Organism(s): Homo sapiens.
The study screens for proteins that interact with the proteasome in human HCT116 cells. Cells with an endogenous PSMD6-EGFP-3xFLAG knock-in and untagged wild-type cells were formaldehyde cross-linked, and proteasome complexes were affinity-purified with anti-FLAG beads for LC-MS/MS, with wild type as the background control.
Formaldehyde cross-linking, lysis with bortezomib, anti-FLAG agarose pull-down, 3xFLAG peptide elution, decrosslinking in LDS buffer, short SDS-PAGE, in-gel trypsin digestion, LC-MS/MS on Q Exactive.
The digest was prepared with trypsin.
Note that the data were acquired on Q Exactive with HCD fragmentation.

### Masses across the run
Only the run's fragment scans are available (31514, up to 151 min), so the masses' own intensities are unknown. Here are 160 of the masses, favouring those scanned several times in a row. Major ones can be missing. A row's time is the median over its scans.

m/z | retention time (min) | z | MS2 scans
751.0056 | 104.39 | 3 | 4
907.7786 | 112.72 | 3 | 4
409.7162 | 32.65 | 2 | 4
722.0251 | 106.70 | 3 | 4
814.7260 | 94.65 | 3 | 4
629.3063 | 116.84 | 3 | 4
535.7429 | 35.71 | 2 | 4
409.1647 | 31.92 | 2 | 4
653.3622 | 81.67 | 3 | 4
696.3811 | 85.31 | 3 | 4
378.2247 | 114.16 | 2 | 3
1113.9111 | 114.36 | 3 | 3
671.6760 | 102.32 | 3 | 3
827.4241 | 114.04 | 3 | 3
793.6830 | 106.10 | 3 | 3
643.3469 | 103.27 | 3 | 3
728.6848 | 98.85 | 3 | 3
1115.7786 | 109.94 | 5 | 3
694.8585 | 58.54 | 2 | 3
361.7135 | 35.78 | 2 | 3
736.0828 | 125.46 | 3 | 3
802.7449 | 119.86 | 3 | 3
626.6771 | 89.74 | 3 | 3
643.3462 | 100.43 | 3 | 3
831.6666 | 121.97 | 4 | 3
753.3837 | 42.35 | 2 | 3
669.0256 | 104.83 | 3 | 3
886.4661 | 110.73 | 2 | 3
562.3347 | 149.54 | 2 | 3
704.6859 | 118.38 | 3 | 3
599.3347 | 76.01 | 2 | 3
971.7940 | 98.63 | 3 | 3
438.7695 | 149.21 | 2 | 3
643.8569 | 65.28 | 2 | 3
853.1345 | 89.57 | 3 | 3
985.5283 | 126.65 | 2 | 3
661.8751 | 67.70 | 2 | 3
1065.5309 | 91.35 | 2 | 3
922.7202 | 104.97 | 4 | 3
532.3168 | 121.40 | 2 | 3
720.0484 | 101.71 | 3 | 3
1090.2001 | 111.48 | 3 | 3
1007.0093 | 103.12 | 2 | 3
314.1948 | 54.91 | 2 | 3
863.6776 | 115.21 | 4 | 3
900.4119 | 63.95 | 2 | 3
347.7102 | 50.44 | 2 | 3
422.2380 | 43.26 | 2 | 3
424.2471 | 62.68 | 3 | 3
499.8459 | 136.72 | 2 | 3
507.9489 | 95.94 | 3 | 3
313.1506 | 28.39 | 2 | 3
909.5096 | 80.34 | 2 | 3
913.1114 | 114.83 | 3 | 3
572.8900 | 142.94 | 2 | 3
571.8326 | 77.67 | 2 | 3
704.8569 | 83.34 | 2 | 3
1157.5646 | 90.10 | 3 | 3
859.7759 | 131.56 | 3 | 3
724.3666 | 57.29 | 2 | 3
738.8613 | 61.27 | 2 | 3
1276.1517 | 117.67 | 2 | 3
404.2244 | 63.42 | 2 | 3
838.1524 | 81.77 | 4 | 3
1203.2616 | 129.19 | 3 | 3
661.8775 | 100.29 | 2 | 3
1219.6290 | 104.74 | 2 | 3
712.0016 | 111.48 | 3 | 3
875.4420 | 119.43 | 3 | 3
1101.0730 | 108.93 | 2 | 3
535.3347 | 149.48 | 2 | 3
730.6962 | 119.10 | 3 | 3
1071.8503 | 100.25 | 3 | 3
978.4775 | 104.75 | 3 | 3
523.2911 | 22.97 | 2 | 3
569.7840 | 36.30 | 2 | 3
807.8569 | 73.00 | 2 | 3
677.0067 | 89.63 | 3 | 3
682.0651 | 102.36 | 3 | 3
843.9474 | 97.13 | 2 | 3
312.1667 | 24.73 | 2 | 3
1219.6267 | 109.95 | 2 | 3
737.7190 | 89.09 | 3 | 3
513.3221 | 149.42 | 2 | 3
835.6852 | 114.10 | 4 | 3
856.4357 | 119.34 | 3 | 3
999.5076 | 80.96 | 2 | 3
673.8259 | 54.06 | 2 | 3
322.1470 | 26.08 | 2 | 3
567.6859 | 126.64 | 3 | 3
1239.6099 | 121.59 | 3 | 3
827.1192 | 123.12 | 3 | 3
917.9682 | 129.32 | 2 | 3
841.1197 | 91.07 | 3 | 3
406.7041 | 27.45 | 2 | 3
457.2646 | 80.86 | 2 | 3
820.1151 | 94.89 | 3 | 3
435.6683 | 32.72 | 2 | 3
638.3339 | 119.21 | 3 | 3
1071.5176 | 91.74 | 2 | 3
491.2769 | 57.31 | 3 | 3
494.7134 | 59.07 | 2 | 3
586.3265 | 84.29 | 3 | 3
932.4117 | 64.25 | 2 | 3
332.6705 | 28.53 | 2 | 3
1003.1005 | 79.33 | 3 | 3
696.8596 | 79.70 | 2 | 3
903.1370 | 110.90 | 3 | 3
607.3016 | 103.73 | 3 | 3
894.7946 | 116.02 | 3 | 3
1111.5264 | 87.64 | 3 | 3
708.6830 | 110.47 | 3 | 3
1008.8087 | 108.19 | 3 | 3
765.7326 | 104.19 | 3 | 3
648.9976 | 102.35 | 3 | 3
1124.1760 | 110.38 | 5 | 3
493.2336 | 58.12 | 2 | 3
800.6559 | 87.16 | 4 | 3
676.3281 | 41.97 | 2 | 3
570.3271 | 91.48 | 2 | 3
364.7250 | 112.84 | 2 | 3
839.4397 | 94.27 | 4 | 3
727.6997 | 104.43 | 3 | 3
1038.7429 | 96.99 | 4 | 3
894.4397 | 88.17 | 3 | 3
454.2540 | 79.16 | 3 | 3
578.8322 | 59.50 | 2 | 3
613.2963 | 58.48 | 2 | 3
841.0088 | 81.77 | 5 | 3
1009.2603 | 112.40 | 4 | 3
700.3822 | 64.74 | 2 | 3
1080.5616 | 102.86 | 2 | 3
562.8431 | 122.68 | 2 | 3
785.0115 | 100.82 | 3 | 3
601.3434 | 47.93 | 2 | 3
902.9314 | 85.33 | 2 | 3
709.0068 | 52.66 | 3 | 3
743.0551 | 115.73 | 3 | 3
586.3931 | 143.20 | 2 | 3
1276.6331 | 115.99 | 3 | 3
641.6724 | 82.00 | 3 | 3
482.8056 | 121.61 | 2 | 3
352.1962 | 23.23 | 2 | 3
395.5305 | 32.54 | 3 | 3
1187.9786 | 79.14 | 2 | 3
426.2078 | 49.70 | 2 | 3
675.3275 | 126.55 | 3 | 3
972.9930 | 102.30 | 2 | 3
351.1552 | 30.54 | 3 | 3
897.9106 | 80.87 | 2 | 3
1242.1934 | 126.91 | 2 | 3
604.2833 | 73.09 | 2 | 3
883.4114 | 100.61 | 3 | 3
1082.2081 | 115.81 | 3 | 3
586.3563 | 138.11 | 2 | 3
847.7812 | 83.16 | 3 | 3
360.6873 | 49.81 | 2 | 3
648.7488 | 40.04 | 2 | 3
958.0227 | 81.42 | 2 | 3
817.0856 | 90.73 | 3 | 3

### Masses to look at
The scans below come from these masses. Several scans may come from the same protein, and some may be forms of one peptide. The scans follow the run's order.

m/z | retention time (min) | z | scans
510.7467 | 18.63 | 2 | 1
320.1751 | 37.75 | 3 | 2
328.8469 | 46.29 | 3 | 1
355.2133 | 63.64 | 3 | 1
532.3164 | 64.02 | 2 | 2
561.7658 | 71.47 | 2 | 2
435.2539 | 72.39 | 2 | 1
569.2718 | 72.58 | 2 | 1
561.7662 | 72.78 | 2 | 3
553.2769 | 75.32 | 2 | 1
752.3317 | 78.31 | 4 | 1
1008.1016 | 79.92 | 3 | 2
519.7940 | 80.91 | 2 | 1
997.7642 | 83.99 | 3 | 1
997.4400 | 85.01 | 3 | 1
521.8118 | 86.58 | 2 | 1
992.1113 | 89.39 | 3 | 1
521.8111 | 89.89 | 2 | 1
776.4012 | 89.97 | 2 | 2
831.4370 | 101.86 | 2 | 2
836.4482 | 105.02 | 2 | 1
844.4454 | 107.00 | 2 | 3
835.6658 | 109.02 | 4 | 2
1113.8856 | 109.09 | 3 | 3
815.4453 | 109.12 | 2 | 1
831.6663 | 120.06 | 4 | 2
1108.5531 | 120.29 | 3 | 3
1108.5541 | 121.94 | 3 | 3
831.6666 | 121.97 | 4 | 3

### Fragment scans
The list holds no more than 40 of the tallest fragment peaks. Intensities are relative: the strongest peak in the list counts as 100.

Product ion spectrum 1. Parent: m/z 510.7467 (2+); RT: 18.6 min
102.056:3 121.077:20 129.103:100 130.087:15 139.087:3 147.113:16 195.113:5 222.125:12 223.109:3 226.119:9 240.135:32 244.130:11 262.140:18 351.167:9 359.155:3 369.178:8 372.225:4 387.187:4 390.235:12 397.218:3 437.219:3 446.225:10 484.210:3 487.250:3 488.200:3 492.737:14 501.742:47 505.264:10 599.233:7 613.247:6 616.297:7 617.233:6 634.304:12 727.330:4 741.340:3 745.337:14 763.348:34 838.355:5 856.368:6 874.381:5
Sequence: EKEEDKDK
Probability correct: 99%
Next best: none
Protein: 26S proteasome non-ATPase regulatory subunit 2 (PSMD2, Q13200)
What each peak is:
147.11  y1
262.14  y2
390.24  y3
505.26  y4
634.30  y5
763.35  y6
446.23  y7 2+
387.19  b3
874.38  b7
129.10  y1-H2O
130.09  y1-NH3
244.13  y2-H2O
372.23  y3-H2O
487.25  y4-H2O
616.30  y5-H2O
745.34  y6-H2O
437.22  y7-H2O 2+
240.14  b2-H2O
369.18  b3-H2O
613.25  b5-H2O
741.34  b6-H2O
856.37  b7-H2O
102.06  a1
501.74  parent-H2O 2+
359.16  internal DKD
488.20  internal EDKD

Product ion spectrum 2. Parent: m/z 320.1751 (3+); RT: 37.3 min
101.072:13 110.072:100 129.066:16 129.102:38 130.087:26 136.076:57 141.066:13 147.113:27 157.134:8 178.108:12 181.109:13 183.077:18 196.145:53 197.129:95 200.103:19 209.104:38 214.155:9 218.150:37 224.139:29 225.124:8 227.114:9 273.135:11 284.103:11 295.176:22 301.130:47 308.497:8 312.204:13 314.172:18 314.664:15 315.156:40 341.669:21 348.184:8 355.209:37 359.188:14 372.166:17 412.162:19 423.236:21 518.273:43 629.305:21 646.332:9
Sequence: QLAQYHAK
Probability correct: 99%
Next best: none
Protein: 26S proteasome non-ATPase regulatory subunit 2 (PSMD2, Q13200)
What each peak is:
147.11  y1
218.15  y2
355.21  y3
178.11  y3 2+
518.27  y4
646.33  y5
359.19  y6 2+
129.10  y1-H2O
130.09  y1-NH3
629.31  y5-NH3
315.16  y5-NH3 2+
224.14  b2-H2O
225.12  b2-NH3
295.18  b3-H2O
423.24  b4-H2O
101.07  a1
214.16  a2
314.17  parent-H2O 3+
181.11  internal HA-CO
200.10  internal AQ
209.10  internal HA
273.14  internal YH-CO
301.13  internal YH
372.17  internal YHA
110.07  H immonium
136.08  Y immonium

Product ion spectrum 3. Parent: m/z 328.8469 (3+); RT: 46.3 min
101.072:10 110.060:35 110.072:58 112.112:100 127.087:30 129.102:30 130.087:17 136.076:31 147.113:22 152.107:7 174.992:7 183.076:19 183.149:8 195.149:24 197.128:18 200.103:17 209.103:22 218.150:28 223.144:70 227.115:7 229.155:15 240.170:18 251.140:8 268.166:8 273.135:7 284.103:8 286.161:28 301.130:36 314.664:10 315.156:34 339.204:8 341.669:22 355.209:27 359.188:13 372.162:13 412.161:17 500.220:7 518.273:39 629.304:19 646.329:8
Compared with scan 2, the neutral mass is about 26.02 Da heavier. The peaks in common include scan 2's y1, y2, y3, y4, y5 and y6 2+.
Sequence: (+26.02)-QLAQYHAK
Probability correct: 85%
Next best: none
Protein: 26S proteasome non-ATPase regulatory subunit 2 (PSMD2, Q13200)
What each peak is:
147.11  y1
218.15  y2
355.21  y3
518.27  y4
646.33  y5
359.19  y6 2+
268.17  b2
339.20  b3
129.10  y1-H2O
130.09  y1-NH3
629.30  y5-NH3
315.16  y5-NH3 2+
251.14  b2-NH3
127.09  a1
240.17  a2
200.10  internal AQ
209.10  internal HA
273.14  internal YH-CO
301.13  internal YH
101.07  Q immonium
110.07  H immonium
136.08  Y immonium

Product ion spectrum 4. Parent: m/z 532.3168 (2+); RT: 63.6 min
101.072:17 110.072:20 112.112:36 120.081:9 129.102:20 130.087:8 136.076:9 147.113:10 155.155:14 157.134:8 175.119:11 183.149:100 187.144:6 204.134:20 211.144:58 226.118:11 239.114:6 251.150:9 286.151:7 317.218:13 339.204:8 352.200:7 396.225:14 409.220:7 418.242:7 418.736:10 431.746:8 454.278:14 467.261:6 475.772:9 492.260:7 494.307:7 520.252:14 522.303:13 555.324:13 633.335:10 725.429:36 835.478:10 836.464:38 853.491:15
Sequence: (+26.02)-LAQGLTHLGK
Probability correct: 75%
Next best: none
Protein: 26S proteasome non-ATPase regulatory subunit 2 (PSMD2, Q13200), if the peptide is right
What each peak is:
147.11  y1
204.13  y2
317.22  y3
454.28  y4
555.32  y5
725.43  y7
853.49  y8
211.14  b2
339.20  b3
396.23  b4
129.10  y1-H2O
130.09  y1-NH3
835.48  y8-H2O
836.46  y8-NH3
418.24  y8-H2O 2+
418.74  y8-NH3 2+
112.11  a1
183.15  a2
239.11  internal TH
251.15  internal HL
352.20  internal LTH
409.22  internal GLTH
101.07  Q immonium
110.07  H immonium

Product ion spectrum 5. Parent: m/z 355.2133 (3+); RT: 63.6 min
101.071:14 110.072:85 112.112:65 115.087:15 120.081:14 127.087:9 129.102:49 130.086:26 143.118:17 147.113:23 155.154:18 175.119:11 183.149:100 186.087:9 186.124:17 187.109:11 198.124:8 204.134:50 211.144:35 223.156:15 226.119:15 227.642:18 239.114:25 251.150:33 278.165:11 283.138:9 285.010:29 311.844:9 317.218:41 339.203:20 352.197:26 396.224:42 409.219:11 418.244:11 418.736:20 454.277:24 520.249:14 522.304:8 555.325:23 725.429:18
Sequence: (+26.02)-LAQGLTHLGK
Probability correct: 90%
Next best: none
Protein: 26S proteasome non-ATPase regulatory subunit 2 (PSMD2, Q13200)
What each peak is:
147.11  y1
204.13  y2
317.22  y3
454.28  y4
227.64  y4 2+
555.33  y5
278.17  y5 2+
725.43  y7
211.14  b2
339.20  b3
396.22  b4
129.10  y1-H2O
130.09  y1-NH3
186.12  y2-H2O
187.11  y2-NH3
418.24  y8-H2O 2+
418.74  y8-NH3 2+
112.11  a1
183.15  a2
186.09  internal QG
223.16  internal HL-CO
239.11  internal TH
251.15  internal HL
352.20  internal LTH
409.22  internal GLTH
101.07  Q immonium
110.07  H immonium

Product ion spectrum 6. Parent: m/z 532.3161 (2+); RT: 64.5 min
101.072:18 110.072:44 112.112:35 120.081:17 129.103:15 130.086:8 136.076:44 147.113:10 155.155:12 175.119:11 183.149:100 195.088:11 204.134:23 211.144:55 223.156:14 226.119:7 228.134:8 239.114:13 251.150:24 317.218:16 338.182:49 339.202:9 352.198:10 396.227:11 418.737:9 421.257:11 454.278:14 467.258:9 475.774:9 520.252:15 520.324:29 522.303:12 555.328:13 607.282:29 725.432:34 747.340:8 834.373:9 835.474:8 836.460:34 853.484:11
Same neutral mass as scan 5, in a different charge state. Recurring here: scan 5's b3, b4, y1, y2, y3, y4, y5 and y7.
Sequence: (+26.02)-LAQGLTHLGK
Probability correct: 55%
Next best: none
Protein: 26S proteasome non-ATPase regulatory subunit 2 (PSMD2, Q13200), if the peptide is right
What each peak is:
147.11  y1
204.13  y2
317.22  y3
454.28  y4
555.33  y5
725.43  y7
853.48  y8
211.14  b2
339.20  b3
396.23  b4
129.10  y1-H2O
130.09  y1-NH3
835.47  y8-H2O
836.46  y8-NH3
418.74  y8-NH3 2+
112.11  a1
183.15  a2
223.16  internal HL-CO
239.11  internal TH
251.15  internal HL
352.20  internal LTH
101.07  Q immonium
110.07  H immonium

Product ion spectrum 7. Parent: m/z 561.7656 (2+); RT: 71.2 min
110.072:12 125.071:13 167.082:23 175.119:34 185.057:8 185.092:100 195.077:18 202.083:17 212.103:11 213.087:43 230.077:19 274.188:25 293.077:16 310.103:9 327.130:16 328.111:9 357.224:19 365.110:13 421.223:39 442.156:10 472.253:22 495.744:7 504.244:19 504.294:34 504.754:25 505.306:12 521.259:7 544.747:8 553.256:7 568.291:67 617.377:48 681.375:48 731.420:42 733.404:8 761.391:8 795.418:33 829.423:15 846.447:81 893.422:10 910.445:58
Sequence: DPN(+0.98)NLFM(+15.99)VR
Probability correct: 98%
Next best: none
Protein: 26S proteasome non-ATPase regulatory subunit 2 (PSMD2, Q13200)
What each peak is:
175.12  y1
274.19  y2
421.22  y3
568.29  y4
681.38  y5
795.42  y6
910.45  y7
213.09  b2
328.11  b3
442.16  b4
357.22  y3-CH4SO
504.29  y4-CH4SO
617.38  y5-CH4SO
731.42  y6-CH4SO
846.45  y7-CH4SO
893.42  y7-NH3
495.74  y8-NH3 2+
195.08  b2-H2O
310.10  b3-H2O
185.09  a2
553.26  parent-NH3 2+
202.08  internal N(+0.98)N-CO
230.08  internal N(+0.98)N
327.13  internal PN(+0.98)N

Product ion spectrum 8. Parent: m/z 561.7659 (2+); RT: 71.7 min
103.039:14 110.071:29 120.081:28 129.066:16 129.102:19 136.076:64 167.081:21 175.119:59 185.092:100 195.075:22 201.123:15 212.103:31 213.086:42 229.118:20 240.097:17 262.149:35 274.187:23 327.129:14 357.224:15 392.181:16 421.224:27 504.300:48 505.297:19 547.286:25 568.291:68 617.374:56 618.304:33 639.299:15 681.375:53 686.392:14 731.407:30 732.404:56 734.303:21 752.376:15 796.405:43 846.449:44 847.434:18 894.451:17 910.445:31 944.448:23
The same precursor as scan 7. A modification may sit on another residue here, which would move the fragments between the two sites. Shared peaks include that scan's b2, y1, y2, y3, y4, y5 and y7.
Sequence: DPNN(+0.98)LFM(+15.99)VR
Probability correct: 99%
Next best: none
Protein: 26S proteasome non-ATPase regulatory subunit 2 (PSMD2, Q13200)
What each peak is:
175.12  y1
274.19  y2
421.22  y3
568.29  y4
681.38  y5
796.41  y6
910.45  y7
213.09  b2
327.13  b3
357.22  y3-CH4SO
617.37  y5-CH4SO
732.40  y6-CH4SO
846.45  y7-CH4SO
195.08  b2-H2O
185.09  a2
201.12  internal N(+0.98)L-CO
212.10  internal PN
229.12  internal N(+0.98)L
120.08  F immonium

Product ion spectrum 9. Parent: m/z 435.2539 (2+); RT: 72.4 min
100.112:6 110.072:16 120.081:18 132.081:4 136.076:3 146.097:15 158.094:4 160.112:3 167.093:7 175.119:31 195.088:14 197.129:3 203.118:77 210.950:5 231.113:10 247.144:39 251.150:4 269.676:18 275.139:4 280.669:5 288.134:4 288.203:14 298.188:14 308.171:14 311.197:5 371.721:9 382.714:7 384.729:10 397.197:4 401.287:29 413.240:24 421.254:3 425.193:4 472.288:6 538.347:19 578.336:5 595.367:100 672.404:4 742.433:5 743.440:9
Sequence: (+26.02)-TFGHLLR
Probability correct: 85%
Next best: none
Protein: 26S proteasome non-ATPase regulatory subunit 2 (PSMD2, Q13200)
What each peak is:
175.12  y1
288.20  y2
401.29  y3
538.35  y4
269.68  y4 2+
595.37  y5
298.19  y5 2+
742.43  y6
371.72  y6 2+
275.14  b2
158.09  y1-NH3
578.34  y5-NH3
247.14  a2
167.09  internal GH-CO
195.09  internal GH
251.15  internal HL
308.17  internal GHL
421.25  internal GHLL
110.07  H immonium
120.08  F immonium

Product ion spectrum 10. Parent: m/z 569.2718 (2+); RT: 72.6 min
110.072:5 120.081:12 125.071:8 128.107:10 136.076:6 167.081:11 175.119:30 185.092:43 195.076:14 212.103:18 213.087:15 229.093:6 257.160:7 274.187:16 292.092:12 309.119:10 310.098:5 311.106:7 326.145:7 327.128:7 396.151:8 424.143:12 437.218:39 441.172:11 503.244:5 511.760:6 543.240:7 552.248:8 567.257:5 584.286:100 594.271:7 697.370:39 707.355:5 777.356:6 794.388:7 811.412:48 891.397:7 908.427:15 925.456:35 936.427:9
Compared with scan 8, the neutral mass is about 15.01 Da heavier. Shared peaks include scan 8's b2, b3, y1 and y2. Shifted by that mass: that scan's y6 to 811.41, y7 to 925.46.
Sequence: DPNNLFM(+31.99)VR
Probability correct: 90%
Next best: none
Protein: 26S proteasome non-ATPase regulatory subunit 2 (PSMD2, Q13200)
What each peak is:
175.12  y1
274.19  y2
437.22  y3
584.29  y4
697.37  y5
811.41  y6
925.46  y7
511.76  y8 2+
213.09  b2
327.13  b3
441.17  b4
257.16  y2-NH3
567.26  y4-NH3
794.39  y6-NH3
908.43  y7-NH3
503.24  y8-NH3 2+
195.08  b2-H2O
309.12  b3-H2O
424.14  b4-NH3
185.09  a2
212.10  internal PN
229.09  internal NN
311.11  internal FM(+31.99)
326.15  internal PNN
120.08  F immonium

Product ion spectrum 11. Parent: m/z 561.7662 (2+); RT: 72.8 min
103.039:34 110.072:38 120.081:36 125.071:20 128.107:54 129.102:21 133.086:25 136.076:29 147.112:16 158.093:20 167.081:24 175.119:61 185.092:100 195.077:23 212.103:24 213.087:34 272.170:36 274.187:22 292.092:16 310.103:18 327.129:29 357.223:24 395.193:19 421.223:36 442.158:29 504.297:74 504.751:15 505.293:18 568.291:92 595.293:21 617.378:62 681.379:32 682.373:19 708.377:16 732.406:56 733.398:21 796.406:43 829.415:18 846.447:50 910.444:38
Same precursor as scan 8. Shared peaks include scan 8's b3, y1, y2, y3, y4, y5, y6 and y7.
Sequence: DPNN(+0.98)LFM(+15.99)VR
Probability correct: 98%
Next best: none
Protein: 26S proteasome non-ATPase regulatory subunit 2 (PSMD2, Q13200)
What each peak is:
175.12  y1
274.19  y2
421.22  y3
568.29  y4
681.38  y5
796.41  y6
910.44  y7
213.09  b2
327.13  b3
442.16  b4
158.09  y1-NH3
357.22  y3-CH4SO
504.30  y4-CH4SO
617.38  y5-CH4SO
732.41  y6-CH4SO
846.45  y7-CH4SO
195.08  b2-H2O
310.10  b3-NH3
185.09  a2
212.10  internal PN
120.08  F immonium

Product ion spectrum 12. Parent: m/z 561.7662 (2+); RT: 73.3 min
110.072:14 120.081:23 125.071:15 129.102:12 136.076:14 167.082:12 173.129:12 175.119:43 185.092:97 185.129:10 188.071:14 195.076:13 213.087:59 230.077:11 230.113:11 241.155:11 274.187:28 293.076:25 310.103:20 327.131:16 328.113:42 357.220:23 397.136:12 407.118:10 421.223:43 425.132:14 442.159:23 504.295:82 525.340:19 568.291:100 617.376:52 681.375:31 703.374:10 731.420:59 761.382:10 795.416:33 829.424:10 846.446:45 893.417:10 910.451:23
The same precursor as scan 11. A modification may sit on another residue here, which would move the fragments between the two sites. Recurring here: that scan's b2, b4, y1, y2, y3, y4, y5 and y7.
Sequence: DPN(+0.98)NLFM(+15.99)VR
Probability correct: 98%
Next best: none
Protein: 26S proteasome non-ATPase regulatory subunit 2 (PSMD2, Q13200)
What each peak is:
175.12  y1
274.19  y2
421.22  y3
568.29  y4
681.38  y5
795.42  y6
910.45  y7
213.09  b2
328.11  b3
442.16  b4
504.30  y4-CH4SO
617.38  y5-CH4SO
731.42  y6-CH4SO
846.45  y7-CH4SO
893.42  y7-NH3
195.08  b2-H2O
310.10  b3-H2O
425.13  b4-NH3
185.09  a2
230.08  internal N(+0.98)N
327.13  internal PN(+0.98)N
120.08  F immonium

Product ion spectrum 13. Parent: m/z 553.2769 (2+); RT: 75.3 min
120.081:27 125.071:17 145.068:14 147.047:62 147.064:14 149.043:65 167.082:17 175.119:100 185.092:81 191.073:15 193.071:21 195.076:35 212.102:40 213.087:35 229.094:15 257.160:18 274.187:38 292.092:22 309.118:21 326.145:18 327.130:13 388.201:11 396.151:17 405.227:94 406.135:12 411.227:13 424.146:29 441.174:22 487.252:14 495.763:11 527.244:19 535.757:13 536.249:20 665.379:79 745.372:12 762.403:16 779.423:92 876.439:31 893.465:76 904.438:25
Relative to scan 10, this peptide measures about 31.99 Da lighter. Shared peaks include scan 10's b2, b3, b4, y1 and y2. Shifted by that mass, divided by the ion's charge: scan 10's y3 to 405.23, y5 to 665.38, y6 to 779.42, y7 to 893.47, y8 2+ to 495.76.
Sequence: DPNNLFMVR
Probability correct: 99%
Next best: none
Protein: 26S proteasome non-ATPase regulatory subunit 2 (PSMD2, Q13200)
What each peak is:
175.12  y1
274.19  y2
405.23  y3
665.38  y5
779.42  y6
893.47  y7
495.76  y8 2+
213.09  b2
327.13  b3
441.17  b4
257.16  y2-NH3
388.20  y3-NH3
762.40  y6-NH3
876.44  y7-NH3
487.25  y8-NH3 2+
195.08  b2-H2O
309.12  b3-H2O
424.15  b4-NH3
536.25  b5-H2O
185.09  a2
212.10  internal PN
229.09  internal NN
326.15  internal PNN
120.08  F immonium

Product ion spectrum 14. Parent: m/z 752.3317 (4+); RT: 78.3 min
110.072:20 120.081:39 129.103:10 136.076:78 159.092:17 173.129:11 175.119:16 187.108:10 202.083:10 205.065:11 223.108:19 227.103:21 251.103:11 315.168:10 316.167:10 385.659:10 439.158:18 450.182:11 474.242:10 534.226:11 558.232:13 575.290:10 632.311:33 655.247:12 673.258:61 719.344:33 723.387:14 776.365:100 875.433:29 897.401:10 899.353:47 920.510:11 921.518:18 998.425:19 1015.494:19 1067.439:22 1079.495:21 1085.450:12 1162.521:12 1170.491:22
Sequence: FSHDADPEVSYNSIFAM(+15.99)GM(+15.99)VGSGTNNAR
Probability correct: 99%
Next best: none
Protein: 26S proteasome non-ATPase regulatory subunit 2 (PSMD2, Q13200)
What each peak is:
175.12  y1
474.24  y4
575.29  y5
632.31  y6
719.34  y7
776.37  y8
875.43  y9
1079.50  y11
558.23  b5
673.26  b6
385.66  b7 2+
899.35  b8
450.18  b8 2+
998.43  b9
1085.45  b10
1015.49  y11-CH4SO
1162.52  y12-CH4SO
655.25  b6-H2O
1067.44  b10-H2O
534.23  b10-H2O 2+
187.11  internal VS
202.08  internal NS
205.07  internal M(+15.99)G
223.11  internal SY-CO
227.10  internal PE
251.10  internal SY
315.17  internal NSI
439.16  internal HDAD
110.07  H immonium
120.08  F immonium
136.08  Y immonium

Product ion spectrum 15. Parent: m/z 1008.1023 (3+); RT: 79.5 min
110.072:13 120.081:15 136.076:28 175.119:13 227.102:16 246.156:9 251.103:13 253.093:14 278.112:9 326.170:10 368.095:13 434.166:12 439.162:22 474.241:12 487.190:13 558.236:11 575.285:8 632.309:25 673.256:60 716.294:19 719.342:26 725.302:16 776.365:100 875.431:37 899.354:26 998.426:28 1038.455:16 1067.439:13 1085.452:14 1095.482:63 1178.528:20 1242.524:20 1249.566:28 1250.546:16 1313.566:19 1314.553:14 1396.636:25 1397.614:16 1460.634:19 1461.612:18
Compared with scan 14, this peptide measures about 15.99 Da heavier. Shared peaks include scan 14's b10, y1, y4, y5, y6, y7, y8 and y9. Shifted by that mass: that scan's y11 to 1095.48.
Sequence: FSHDADPEVSYNSIFAM(+15.99)GM(+31.99)VGSGTNNAR
Probability correct: 90%
Next best: none
Protein: 26S proteasome non-ATPase regulatory subunit 2 (PSMD2, Q13200)
What each peak is:
175.12  y1
246.16  y2
474.24  y4
575.29  y5
632.31  y6
719.34  y7
776.37  y8
875.43  y9
1038.46  y10
1095.48  y11
1242.52  y12
1313.57  y13
1460.63  y14
487.19  b4
558.24  b5
673.26  b6
899.35  b8
998.43  b9
1085.45  b10
725.30  b13 2+
1178.53  y12-CH4SO
1067.44  b10-H2O
716.29  b13-H2O 2+
227.10  internal PE
251.10  internal SY
253.09  internal HD
278.11  internal YN
326.17  internal PEV
368.10  internal M(+15.99)GM(+31.99)
110.07  H immonium
120.08  F immonium
136.08  Y immonium

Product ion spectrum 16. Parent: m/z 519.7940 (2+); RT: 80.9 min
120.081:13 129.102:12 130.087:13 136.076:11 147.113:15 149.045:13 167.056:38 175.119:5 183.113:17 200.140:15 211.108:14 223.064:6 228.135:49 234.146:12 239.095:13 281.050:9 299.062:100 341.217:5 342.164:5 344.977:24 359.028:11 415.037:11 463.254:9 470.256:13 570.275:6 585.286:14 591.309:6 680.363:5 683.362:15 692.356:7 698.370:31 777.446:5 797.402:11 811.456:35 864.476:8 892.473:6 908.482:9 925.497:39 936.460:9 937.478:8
Sequence: LNILDTLSK plus a sodium ion in place of a proton (+21.982 Da), site not determined
Probability correct: 90%
Next best: none
Protein: 26S proteasome non-ATPase regulatory subunit 2 (PSMD2, Q13200)
What each peak is:
147.11  y1
234.15  y2
585.29  y5
698.37  y6
811.46  y7
925.50  y8
463.25  y8 2+
228.14  b2
341.22  b3
591.31  b5
692.36  b6
892.47  b8
129.10  y1-H2O
130.09  y1-NH3
680.36  y6-H2O
908.48  y8-NH3
211.11  b2-NH3
200.14  a2
864.48  a8

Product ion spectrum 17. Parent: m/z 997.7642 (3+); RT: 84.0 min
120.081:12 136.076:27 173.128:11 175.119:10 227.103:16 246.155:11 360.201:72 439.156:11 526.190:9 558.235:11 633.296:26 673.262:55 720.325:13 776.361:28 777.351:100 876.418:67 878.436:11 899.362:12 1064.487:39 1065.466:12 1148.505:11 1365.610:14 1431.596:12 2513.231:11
Against scan 14, this peptide measures about 15.03 Da lighter. Shared peaks include scan 14's b5, b6, b8 and y1. Shifted by that mass: scan 14's y11 to 1064.49.
Sequence: FSHDADPEVSYNSIFAM(+15.99)GMVGSGTN(+0.98)NAR
Probability correct: 75%
Next best: FSHDADPEVSYNSIFAM(+15.99)GMVGSGTNN(+0.98)AR (10%)
Protein: 26S proteasome non-ATPase regulatory subunit 2 (PSMD2, Q13200)
What each peak is (top candidate):
175.12  y1
246.16  y2
360.20  y3
633.30  y6
720.33  y7
777.35  y8
876.42  y9
1064.49  y11
558.24  b5
673.26  b6
899.36  b8
1431.60  b13-H2O
227.10  internal PE
439.16  internal HDAD
120.08  F immonium
136.08  Y immonium

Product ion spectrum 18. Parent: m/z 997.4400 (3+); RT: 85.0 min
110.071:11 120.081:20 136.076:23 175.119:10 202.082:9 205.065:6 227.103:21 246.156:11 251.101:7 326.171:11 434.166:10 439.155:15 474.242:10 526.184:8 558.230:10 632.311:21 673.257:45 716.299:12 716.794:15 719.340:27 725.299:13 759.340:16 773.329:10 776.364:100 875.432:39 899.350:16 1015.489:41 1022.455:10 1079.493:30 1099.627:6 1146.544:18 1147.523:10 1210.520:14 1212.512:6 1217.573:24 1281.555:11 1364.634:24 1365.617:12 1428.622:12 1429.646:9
Compared with scan 14, the neutral mass is about 16.00 Da lighter. Shared peaks include that scan's b8, y1, y4, y6, y7, y8, y9 and y11.
Sequence: FSHDADPEVSYNSIFAMGM(+15.99)VGSGTNNAR
Probability correct: 98%
Next best: none
Protein: 26S proteasome non-ATPase regulatory subunit 2 (PSMD2, Q13200)
What each peak is:
175.12  y1
246.16  y2
474.24  y4
632.31  y6
719.34  y7
776.36  y8
875.43  y9
1079.49  y11
1210.52  y12
1281.56  y13
1428.62  y14
558.23  b5
673.26  b6
899.35  b8
725.30  b13 2+
759.34  y8-NH3
1015.49  y11-CH4SO
1217.57  y13-CH4SO
1364.63  y14-CH4SO
716.30  b13-H2O 2+
773.33  b14-NH3 2+
202.08  internal NS
205.07  internal GM(+15.99)
227.10  internal PE
251.10  internal SY
326.17  internal PEV
439.16  internal HDAD
110.07  H immonium
120.08  F immonium
136.08  Y immonium
716.79  b13-H2O 2+ M+1

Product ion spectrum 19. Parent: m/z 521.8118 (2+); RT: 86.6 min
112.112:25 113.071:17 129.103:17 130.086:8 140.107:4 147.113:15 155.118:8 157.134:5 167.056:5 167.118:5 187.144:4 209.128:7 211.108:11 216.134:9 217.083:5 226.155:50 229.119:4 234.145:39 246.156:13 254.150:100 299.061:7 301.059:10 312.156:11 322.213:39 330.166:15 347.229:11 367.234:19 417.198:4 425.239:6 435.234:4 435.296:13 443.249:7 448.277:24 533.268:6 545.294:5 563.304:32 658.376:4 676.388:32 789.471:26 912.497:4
Sequence: (+26.02)-LNILDTLSK
Probability correct: 85%
Next best: none
Protein: 26S proteasome non-ATPase regulatory subunit 2 (PSMD2, Q13200)
What each peak is:
147.11  y1
234.15  y2
347.23  y3
448.28  y4
563.30  y5
676.39  y6
789.47  y7
140.11  b1
254.15  b2
367.23  b3
129.10  y1-H2O
130.09  y1-NH3
216.13  y2-H2O
545.29  y5-H2O
658.38  y6-H2O
112.11  a1
226.16  a2
217.08  internal DT
229.12  internal LD
312.16  internal LDT-H2O
330.17  internal LDT
417.20  internal DTLS
443.25  internal ILDT

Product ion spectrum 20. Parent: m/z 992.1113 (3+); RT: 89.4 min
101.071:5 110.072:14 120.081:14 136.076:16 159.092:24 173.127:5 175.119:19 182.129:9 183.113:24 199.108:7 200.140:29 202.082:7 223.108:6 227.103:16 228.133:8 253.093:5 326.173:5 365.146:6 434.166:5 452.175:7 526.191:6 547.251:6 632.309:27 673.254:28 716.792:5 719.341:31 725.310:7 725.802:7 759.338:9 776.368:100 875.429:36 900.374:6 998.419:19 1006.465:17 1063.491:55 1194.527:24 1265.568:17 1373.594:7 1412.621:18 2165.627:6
Against scan 18, this peptide measures about 15.99 Da lighter. The peaks in common include scan 18's b6, y1, y6, y7, y8 and y9. Moved by the same mass: scan 18's y11 to 1063.49, y12 to 1194.53, y13 to 1265.57.
Sequence: FSHDADPEVSYNSIFAMGMVGSGTNNAR
Probability correct: 90%
Next best: none
Protein: 26S proteasome non-ATPase regulatory subunit 2 (PSMD2, Q13200)
What each peak is:
175.12  y1
632.31  y6
719.34  y7
776.37  y8
875.43  y9
1006.47  y10
1063.49  y11
1194.53  y12
1265.57  y13
673.25  b6
998.42  b9
759.34  y8-NH3
199.11  internal PE-CO
202.08  internal NS
227.10  internal PE
253.09  internal HD
326.17  internal PEV
365.15  internal SYN
452.18  internal SYNS
110.07  H immonium
120.08  F immonium
136.08  Y immonium

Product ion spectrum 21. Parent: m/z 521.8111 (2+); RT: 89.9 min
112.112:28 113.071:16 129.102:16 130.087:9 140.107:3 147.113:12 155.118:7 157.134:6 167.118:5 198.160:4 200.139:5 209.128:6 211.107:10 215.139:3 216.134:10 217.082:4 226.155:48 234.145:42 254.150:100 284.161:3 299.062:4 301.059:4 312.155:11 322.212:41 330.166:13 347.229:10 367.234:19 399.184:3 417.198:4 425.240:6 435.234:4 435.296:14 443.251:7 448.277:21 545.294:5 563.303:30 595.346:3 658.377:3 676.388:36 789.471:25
The same precursor as scan 19, but 3 min later. Shared peaks include that scan's b3, y1, y2, y3, y4, y5, y6 and y7.
Sequence: (+26.02)-LNILDTLSK
Probability correct: 90%
Next best: none
Protein: 26S proteasome non-ATPase regulatory subunit 2 (PSMD2, Q13200)
What each peak is:
147.11  y1
234.15  y2
347.23  y3
448.28  y4
563.30  y5
676.39  y6
789.47  y7
140.11  b1
254.15  b2
367.23  b3
595.35  b5
129.10  y1-H2O
130.09  y1-NH3
216.13  y2-H2O
545.29  y5-H2O
658.38  y6-H2O
443.25  y8-H2O 2+
112.11  a1
226.16  a2
215.14  internal TL
217.08  internal DT
312.16  internal LDT-H2O
330.17  internal LDT
417.20  internal DTLS

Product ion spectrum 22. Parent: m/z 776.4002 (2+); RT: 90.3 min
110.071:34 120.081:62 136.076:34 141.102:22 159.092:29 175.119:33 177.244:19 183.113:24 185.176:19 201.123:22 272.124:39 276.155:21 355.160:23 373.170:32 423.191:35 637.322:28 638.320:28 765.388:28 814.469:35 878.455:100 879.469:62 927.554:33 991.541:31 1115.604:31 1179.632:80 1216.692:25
Sequence: GDVTSTILQTIM(+15.99)EK
Probability correct: 99%
Next best: none
Protein: 26S proteasome non-ATPase regulatory subunit 2 (PSMD2, Q13200)
What each peak is:
276.16  y2
423.19  y3
637.32  y5
765.39  y6
878.46  y7
991.54  y8
1179.63  y10
272.12  b3
373.17  b4
814.47  y7-CH4SO
927.55  y8-CH4SO
355.16  b4-H2O
183.11  internal VT-H2O
201.12  internal VT

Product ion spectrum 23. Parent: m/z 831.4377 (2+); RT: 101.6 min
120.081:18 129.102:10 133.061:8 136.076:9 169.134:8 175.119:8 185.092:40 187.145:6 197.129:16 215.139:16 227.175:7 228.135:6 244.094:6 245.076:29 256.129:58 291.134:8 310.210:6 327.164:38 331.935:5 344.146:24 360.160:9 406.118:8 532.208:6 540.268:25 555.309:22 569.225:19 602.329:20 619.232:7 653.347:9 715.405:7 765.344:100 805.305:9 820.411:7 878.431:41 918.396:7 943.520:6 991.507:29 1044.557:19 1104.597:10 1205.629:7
Sequence: EDVLTLLLPVM(+31.99)GDSK
Probability correct: 85%
Next best: none
Protein: 26S proteasome non-ATPase regulatory subunit 2 (PSMD2, Q13200)
What each peak is:
569.23  y5
765.34  y7
878.43  y8
991.51  y9
1104.60  y10
1205.63  y11
245.08  b2
344.15  b3
129.10  y1-H2O
540.27  b5-H2O
653.35  b6-H2O
169.13  internal PV-CO
187.15  internal LT-CO
197.13  internal PV
215.14  internal LT
227.18  internal LL
310.21  internal LPV
360.16  internal PVM(+31.99)
532.21  internal PVM(+31.99)GD

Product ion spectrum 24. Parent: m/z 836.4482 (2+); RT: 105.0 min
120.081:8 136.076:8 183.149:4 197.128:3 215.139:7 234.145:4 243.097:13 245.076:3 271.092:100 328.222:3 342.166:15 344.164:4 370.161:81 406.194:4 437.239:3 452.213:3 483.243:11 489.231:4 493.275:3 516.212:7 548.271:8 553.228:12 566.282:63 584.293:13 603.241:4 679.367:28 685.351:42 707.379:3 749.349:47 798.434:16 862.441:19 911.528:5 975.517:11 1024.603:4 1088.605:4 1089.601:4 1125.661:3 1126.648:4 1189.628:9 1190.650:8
Sequence: (+26.02)-EDVLTLLLPVM(+15.99)GDSK
Probability correct: 90%
Next best: none
Protein: 26S proteasome non-ATPase regulatory subunit 2 (PSMD2, Q13200)
What each peak is:
234.15  y2
406.19  y4
553.23  y5
749.35  y7
862.44  y8
975.52  y9
1088.61  y10
271.09  b2
370.16  b3
483.24  b4
584.29  b5
489.23  y5-CH4SO
685.35  y7-CH4SO
798.43  y8-CH4SO
1024.60  y10-CH4SO
566.28  b5-H2O
679.37  b6-H2O
243.10  a2
342.17  a3
197.13  internal PV
215.14  internal LT
328.22  internal LTL
344.16  internal PVM(+15.99)
516.21  internal PVM(+15.99)GD
603.24  internal PVM(+15.99)GDS
1089.60  y10 M+1

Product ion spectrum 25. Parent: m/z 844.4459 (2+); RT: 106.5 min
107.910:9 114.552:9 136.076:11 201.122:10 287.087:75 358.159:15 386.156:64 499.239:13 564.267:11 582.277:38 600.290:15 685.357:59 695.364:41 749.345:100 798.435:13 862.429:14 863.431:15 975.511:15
Against scan 24, the neutral mass is about 16.00 Da heavier. Recurring here: that scan's y7, y8 and y9. Moved by the same mass: that scan's b2 to 287.09, b3 to 386.16, b4 to 499.24, b5 to 600.29.
Sequence: (+42.01)-EDVLTLLLPVM(+15.99)GDSK
Probability correct: 90%
Next best: none
Protein: 26S proteasome non-ATPase regulatory subunit 2 (PSMD2, Q13200)
What each peak is:
749.35  y7
862.43  y8
975.51  y9
287.09  b2
386.16  b3
499.24  b4
600.29  b5
798.44  y8-CH4SO
582.28  b5-H2O
695.36  b6-H2O
358.16  a3
863.43  y8 M+1

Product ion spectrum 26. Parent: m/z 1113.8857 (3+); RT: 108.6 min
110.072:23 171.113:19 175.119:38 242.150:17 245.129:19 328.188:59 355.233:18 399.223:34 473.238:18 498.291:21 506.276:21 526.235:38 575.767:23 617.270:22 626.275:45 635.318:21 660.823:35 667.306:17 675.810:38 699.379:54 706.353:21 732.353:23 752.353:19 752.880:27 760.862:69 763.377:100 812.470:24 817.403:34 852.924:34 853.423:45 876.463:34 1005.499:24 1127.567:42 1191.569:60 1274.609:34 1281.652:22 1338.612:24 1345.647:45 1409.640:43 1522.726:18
Sequence: EAPADM(+15.99)GAHQGVAVLGIALIAMGEEIGAEM(+31.99)ALR
Probability correct: 20%
Next best: EAPADM(+15.99)GAHQGVAVLGIALIAM(+31.99)GEEIGAEMALR (15%)
Protein: 26S proteasome non-ATPase regulatory subunit 2 (PSMD2, Q13200), if the peptide is right
What each peak is (top candidate):
175.12  y1
1338.61  y12
1409.64  y13
1522.73  y14
626.28  b13 2+
675.81  b14 2+
732.35  b15 2+
760.86  b16 2+
817.40  b17 2+
852.92  b18 2+
617.27  b13-H2O 2+
752.35  b16-NH3 2+
242.15  internal GIA
355.23  internal LGIA
110.07  H immonium
853.42  b18 2+ M+1

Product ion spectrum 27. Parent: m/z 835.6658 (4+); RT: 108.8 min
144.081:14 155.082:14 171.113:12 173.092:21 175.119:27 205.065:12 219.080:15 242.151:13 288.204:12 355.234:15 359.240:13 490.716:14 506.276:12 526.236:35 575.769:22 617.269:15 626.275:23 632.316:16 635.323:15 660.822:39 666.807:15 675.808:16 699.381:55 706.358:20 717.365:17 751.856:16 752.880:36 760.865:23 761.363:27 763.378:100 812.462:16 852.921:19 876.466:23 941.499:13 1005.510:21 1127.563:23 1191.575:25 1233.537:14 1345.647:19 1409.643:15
Sequence: EAPADM(+15.99)GAHQGVAVLGIALIAMGEEIGAEM(+31.99)ALR
Probability correct: 20%
Next best: EAPADM(+15.99)GAHQGVAVLGIALIAM(+31.99)GEEIGAEMALR (15%)
Protein: 26S proteasome non-ATPase regulatory subunit 2 (PSMD2, Q13200), if the peptide is right
What each peak is (top candidate):
175.12  y1
288.20  y2
359.24  y3
575.77  y10 2+
1409.64  y13
626.28  b13 2+
675.81  b14 2+
760.87  b16 2+
852.92  b18 2+
761.36  y7-H2O
1233.54  b13-H2O
617.27  b13-H2O 2+
666.81  b14-H2O 2+
751.86  b16-H2O 2+
173.09  a2
242.15  internal GIA
355.23  internal LGIA

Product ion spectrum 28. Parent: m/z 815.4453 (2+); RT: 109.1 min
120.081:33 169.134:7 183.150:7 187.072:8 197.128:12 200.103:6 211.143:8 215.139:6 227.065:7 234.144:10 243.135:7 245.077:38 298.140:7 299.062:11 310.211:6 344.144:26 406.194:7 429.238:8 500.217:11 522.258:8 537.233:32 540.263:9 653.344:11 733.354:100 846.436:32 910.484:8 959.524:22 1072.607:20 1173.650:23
Relative to scan 23, this peptide measures about 31.98 Da lighter. The peaks in common include that scan's b2 and b3. Moved by the same mass: that scan's y5 to 537.23, y7 to 733.35, y8 to 846.44, y9 to 959.52, y10 to 1072.61.
Sequence: EDVLTLLLPVMGDSK
Probability correct: 99%
Next best: none
Protein: 26S proteasome non-ATPase regulatory subunit 2 (PSMD2, Q13200)
What each peak is:
234.14  y2
406.19  y4
537.23  y5
733.35  y7
846.44  y8
959.52  y9
1072.61  y10
1173.65  y11
245.08  b2
344.14  b3
227.07  b2-H2O
540.26  b5-H2O
653.34  b6-H2O
169.13  internal PV-CO
183.15  internal LP-CO
197.13  internal PV
211.14  internal LP
215.14  internal LT
310.21  internal LPV
500.22  internal PVMGD

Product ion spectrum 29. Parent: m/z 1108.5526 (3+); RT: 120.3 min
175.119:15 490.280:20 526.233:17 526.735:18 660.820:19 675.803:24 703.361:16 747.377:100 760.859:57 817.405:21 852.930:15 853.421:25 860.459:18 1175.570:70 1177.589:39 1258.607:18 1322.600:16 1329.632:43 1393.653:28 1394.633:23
Sequence: EAPADM(+15.99)GAHQGVAVLGIALIAM(+15.99)GEEIGAEMALR
Probability correct: 90%
Next best: none
Protein: 26S proteasome non-ATPase regulatory subunit 2 (PSMD2, Q13200)
What each peak is:
175.12  y1
490.28  y4
747.38  y7
860.46  y8
1175.57  y11
1322.60  y12
1393.65  y13
675.80  b14 2+
760.86  b16 2+
817.41  b17 2+
852.93  b18 2+
1258.61  y12-CH4SO

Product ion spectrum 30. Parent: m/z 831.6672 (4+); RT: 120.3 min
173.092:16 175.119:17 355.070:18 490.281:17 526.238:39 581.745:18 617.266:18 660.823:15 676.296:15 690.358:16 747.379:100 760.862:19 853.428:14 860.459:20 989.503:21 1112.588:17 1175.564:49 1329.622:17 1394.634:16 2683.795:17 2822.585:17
Same neutral mass as scan 29, in a different charge state and at about the same time. The peaks in common include scan 29's b16 2+, y1, y4, y7, y8 and y11.
Sequence: EAPADM(+15.99)GAHQGVAVLGIALIAM(+15.99)GEEIGAEMALR
Probability correct: 90%
Next best: none
Protein: 26S proteasome non-ATPase regulatory subunit 2 (PSMD2, Q13200)
What each peak is:
175.12  y1
490.28  y4
690.36  y6
747.38  y7
860.46  y8
989.50  y9
1175.56  y11
760.86  b16 2+
581.75  b12-H2O 2+
617.27  b13-H2O 2+
173.09  a2

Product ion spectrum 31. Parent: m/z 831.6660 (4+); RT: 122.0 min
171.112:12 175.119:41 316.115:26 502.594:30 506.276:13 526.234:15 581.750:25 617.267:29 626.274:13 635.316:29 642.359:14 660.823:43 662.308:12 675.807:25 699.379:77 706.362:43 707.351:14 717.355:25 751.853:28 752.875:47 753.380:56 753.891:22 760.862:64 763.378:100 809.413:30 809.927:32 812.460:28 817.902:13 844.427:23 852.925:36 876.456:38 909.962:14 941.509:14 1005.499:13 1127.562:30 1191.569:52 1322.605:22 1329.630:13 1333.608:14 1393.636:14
The same neutral mass as scan 29, in a different charge state, but 2 min later. A modification may sit on another residue here, which would move the fragments between the two sites. Recurring here: scan 29's b14 2+, b16 2+, b18 2+, y1, y12 and y13.
Sequence: EAPADM(+15.99)GAHQGVAVLGIALIAMGEEIGAEM(+15.99)ALR
Probability correct: 90%
Next best: none
Protein: 26S proteasome non-ATPase regulatory subunit 2 (PSMD2, Q13200)
What each peak is:
175.12  y1
506.28  y4
635.32  y5
706.36  y6
763.38  y7
876.46  y8
1005.50  y9
1191.57  y11
1322.61  y12
1393.64  y13
626.27  b13 2+
675.81  b14 2+
760.86  b16 2+
852.93  b18 2+
642.36  y6-CH4SO
699.38  y7-CH4SO
812.46  y8-CH4SO
941.51  y9-CH4SO
1127.56  y11-CH4SO
581.75  b12-H2O 2+
617.27  b13-H2O 2+
751.85  b16-H2O 2+
171.11  internal VA
316.12  internal GEE

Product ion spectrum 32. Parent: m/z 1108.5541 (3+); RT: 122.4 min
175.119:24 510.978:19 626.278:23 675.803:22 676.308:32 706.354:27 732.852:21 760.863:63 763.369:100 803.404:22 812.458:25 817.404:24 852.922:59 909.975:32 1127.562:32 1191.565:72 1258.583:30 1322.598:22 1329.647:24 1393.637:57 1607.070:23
The same precursor as scan 29, but 2 min later. A modification may sit on another residue here, which would move the fragments between the two sites. Shared peaks include that scan's b14 2+, b16 2+, b17 2+, b18 2+, y1, y12 and y13.
Sequence: EAPADM(+15.99)GAHQGVAVLGIALIAMGEEIGAEM(+15.99)ALR
Probability correct: 90%
Next best: none
Protein: 26S proteasome non-ATPase regulatory subunit 2 (PSMD2, Q13200)
What each peak is:
175.12  y1
706.35  y6
763.37  y7
1191.57  y11
1322.60  y12
1393.64  y13
626.28  b13 2+
675.80  b14 2+
760.86  b16 2+
817.40  b17 2+
852.92  b18 2+
812.46  y8-CH4SO
1127.56  y11-CH4SO
1329.65  y13-CH4SO
676.31  b14 2+ M+1

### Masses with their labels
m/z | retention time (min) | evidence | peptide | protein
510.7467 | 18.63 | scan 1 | EKEEDKDK | PSMD2
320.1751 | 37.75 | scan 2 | QLAQYHAK | PSMD2
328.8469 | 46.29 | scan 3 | (+26.02)-QLAQYHAK | PSMD2
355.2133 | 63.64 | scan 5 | (+26.02)-LAQGLTHLGK | PSMD2
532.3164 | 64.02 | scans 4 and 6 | (+26.02)-LAQGLTHLGK (uncertain) | PSMD2, if the peptide is right
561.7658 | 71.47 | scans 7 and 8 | DPNN(+0.98)LFM(+15.99)VR | PSMD2
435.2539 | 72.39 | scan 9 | (+26.02)-TFGHLLR | PSMD2
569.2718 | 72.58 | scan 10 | DPNNLFM(+31.99)VR | PSMD2
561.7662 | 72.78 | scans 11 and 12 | DPNN(+0.98)LFM(+15.99)VR | PSMD2
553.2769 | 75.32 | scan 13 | DPNNLFMVR | PSMD2
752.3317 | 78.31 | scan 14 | FSHDADPEVSYNSIFAM(+15.99)GM(+15.99)VGSGTNNAR | PSMD2
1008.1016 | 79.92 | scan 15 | FSHDADPEVSYNSIFAM(+15.99)GM(+31.99)VGSGTNNAR | PSMD2
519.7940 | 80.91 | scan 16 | LNILDTLSK and a sodium ion in place of a proton (+21.982 Da), position not fixed by the fragments | PSMD2
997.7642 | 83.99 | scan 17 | FSHDADPEVSYNSIFAM(+15.99)GMVGSGTN(+0.98)NAR (site uncertain) | PSMD2
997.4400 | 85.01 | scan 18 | FSHDADPEVSYNSIFAMGM(+15.99)VGSGTNNAR | PSMD2
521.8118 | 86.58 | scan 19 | (+26.02)-LNILDTLSK | PSMD2
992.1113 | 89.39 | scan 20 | FSHDADPEVSYNSIFAMGMVGSGTNNAR | PSMD2
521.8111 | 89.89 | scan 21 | (+26.02)-LNILDTLSK | PSMD2
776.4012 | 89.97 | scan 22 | GDVTSTILQTIM(+15.99)EK | PSMD2
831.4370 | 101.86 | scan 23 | EDVLTLLLPVM(+31.99)GDSK | PSMD2
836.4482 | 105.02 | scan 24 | (+26.02)-EDVLTLLLPVM(+15.99)GDSK | PSMD2
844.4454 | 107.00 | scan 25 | (+42.01)-EDVLTLLLPVM(+15.99)GDSK | PSMD2
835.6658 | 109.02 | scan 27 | EAPADM(+15.99)GAHQGVAVLGIALIAMGEEIGAEM(+31.99)ALR (only a guess) | PSMD2, if the peptide is right
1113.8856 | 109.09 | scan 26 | EAPADM(+15.99)GAHQGVAVLGIALIAMGEEIGAEM(+31.99)ALR (only a guess) | PSMD2, if the peptide is right
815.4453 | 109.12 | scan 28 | EDVLTLLLPVMGDSK | PSMD2
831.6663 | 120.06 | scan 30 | EAPADM(+15.99)GAHQGVAVLGIALIAM(+15.99)GEEIGAEMALR | PSMD2
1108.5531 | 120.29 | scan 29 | EAPADM(+15.99)GAHQGVAVLGIALIAM(+15.99)GEEIGAEMALR | PSMD2
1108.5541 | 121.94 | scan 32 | EAPADM(+15.99)GAHQGVAVLGIALIAMGEEIGAEM(+15.99)ALR | PSMD2
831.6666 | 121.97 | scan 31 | EAPADM(+15.99)GAHQGVAVLGIALIAMGEEIGAEM(+15.99)ALR | PSMD2

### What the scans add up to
- Scans 1, 2, 3, 5, 7, 8, 9, 10, 11, 12, 13, 14, 15, 16, 17, 18, 19, 20, 21, 22, 23, 24, 25, 28, 29, 30, 31 and 32: 10 peptides of 26S proteasome non-ATPase regulatory subunit 2 (PSMD2, Q13200). These scans cover residues 495-509, 532-545, 624-631, 641-680, 704-740 and 747-773 of its 908 residues. Scans 4, 6, 26 and 27 may belong here too.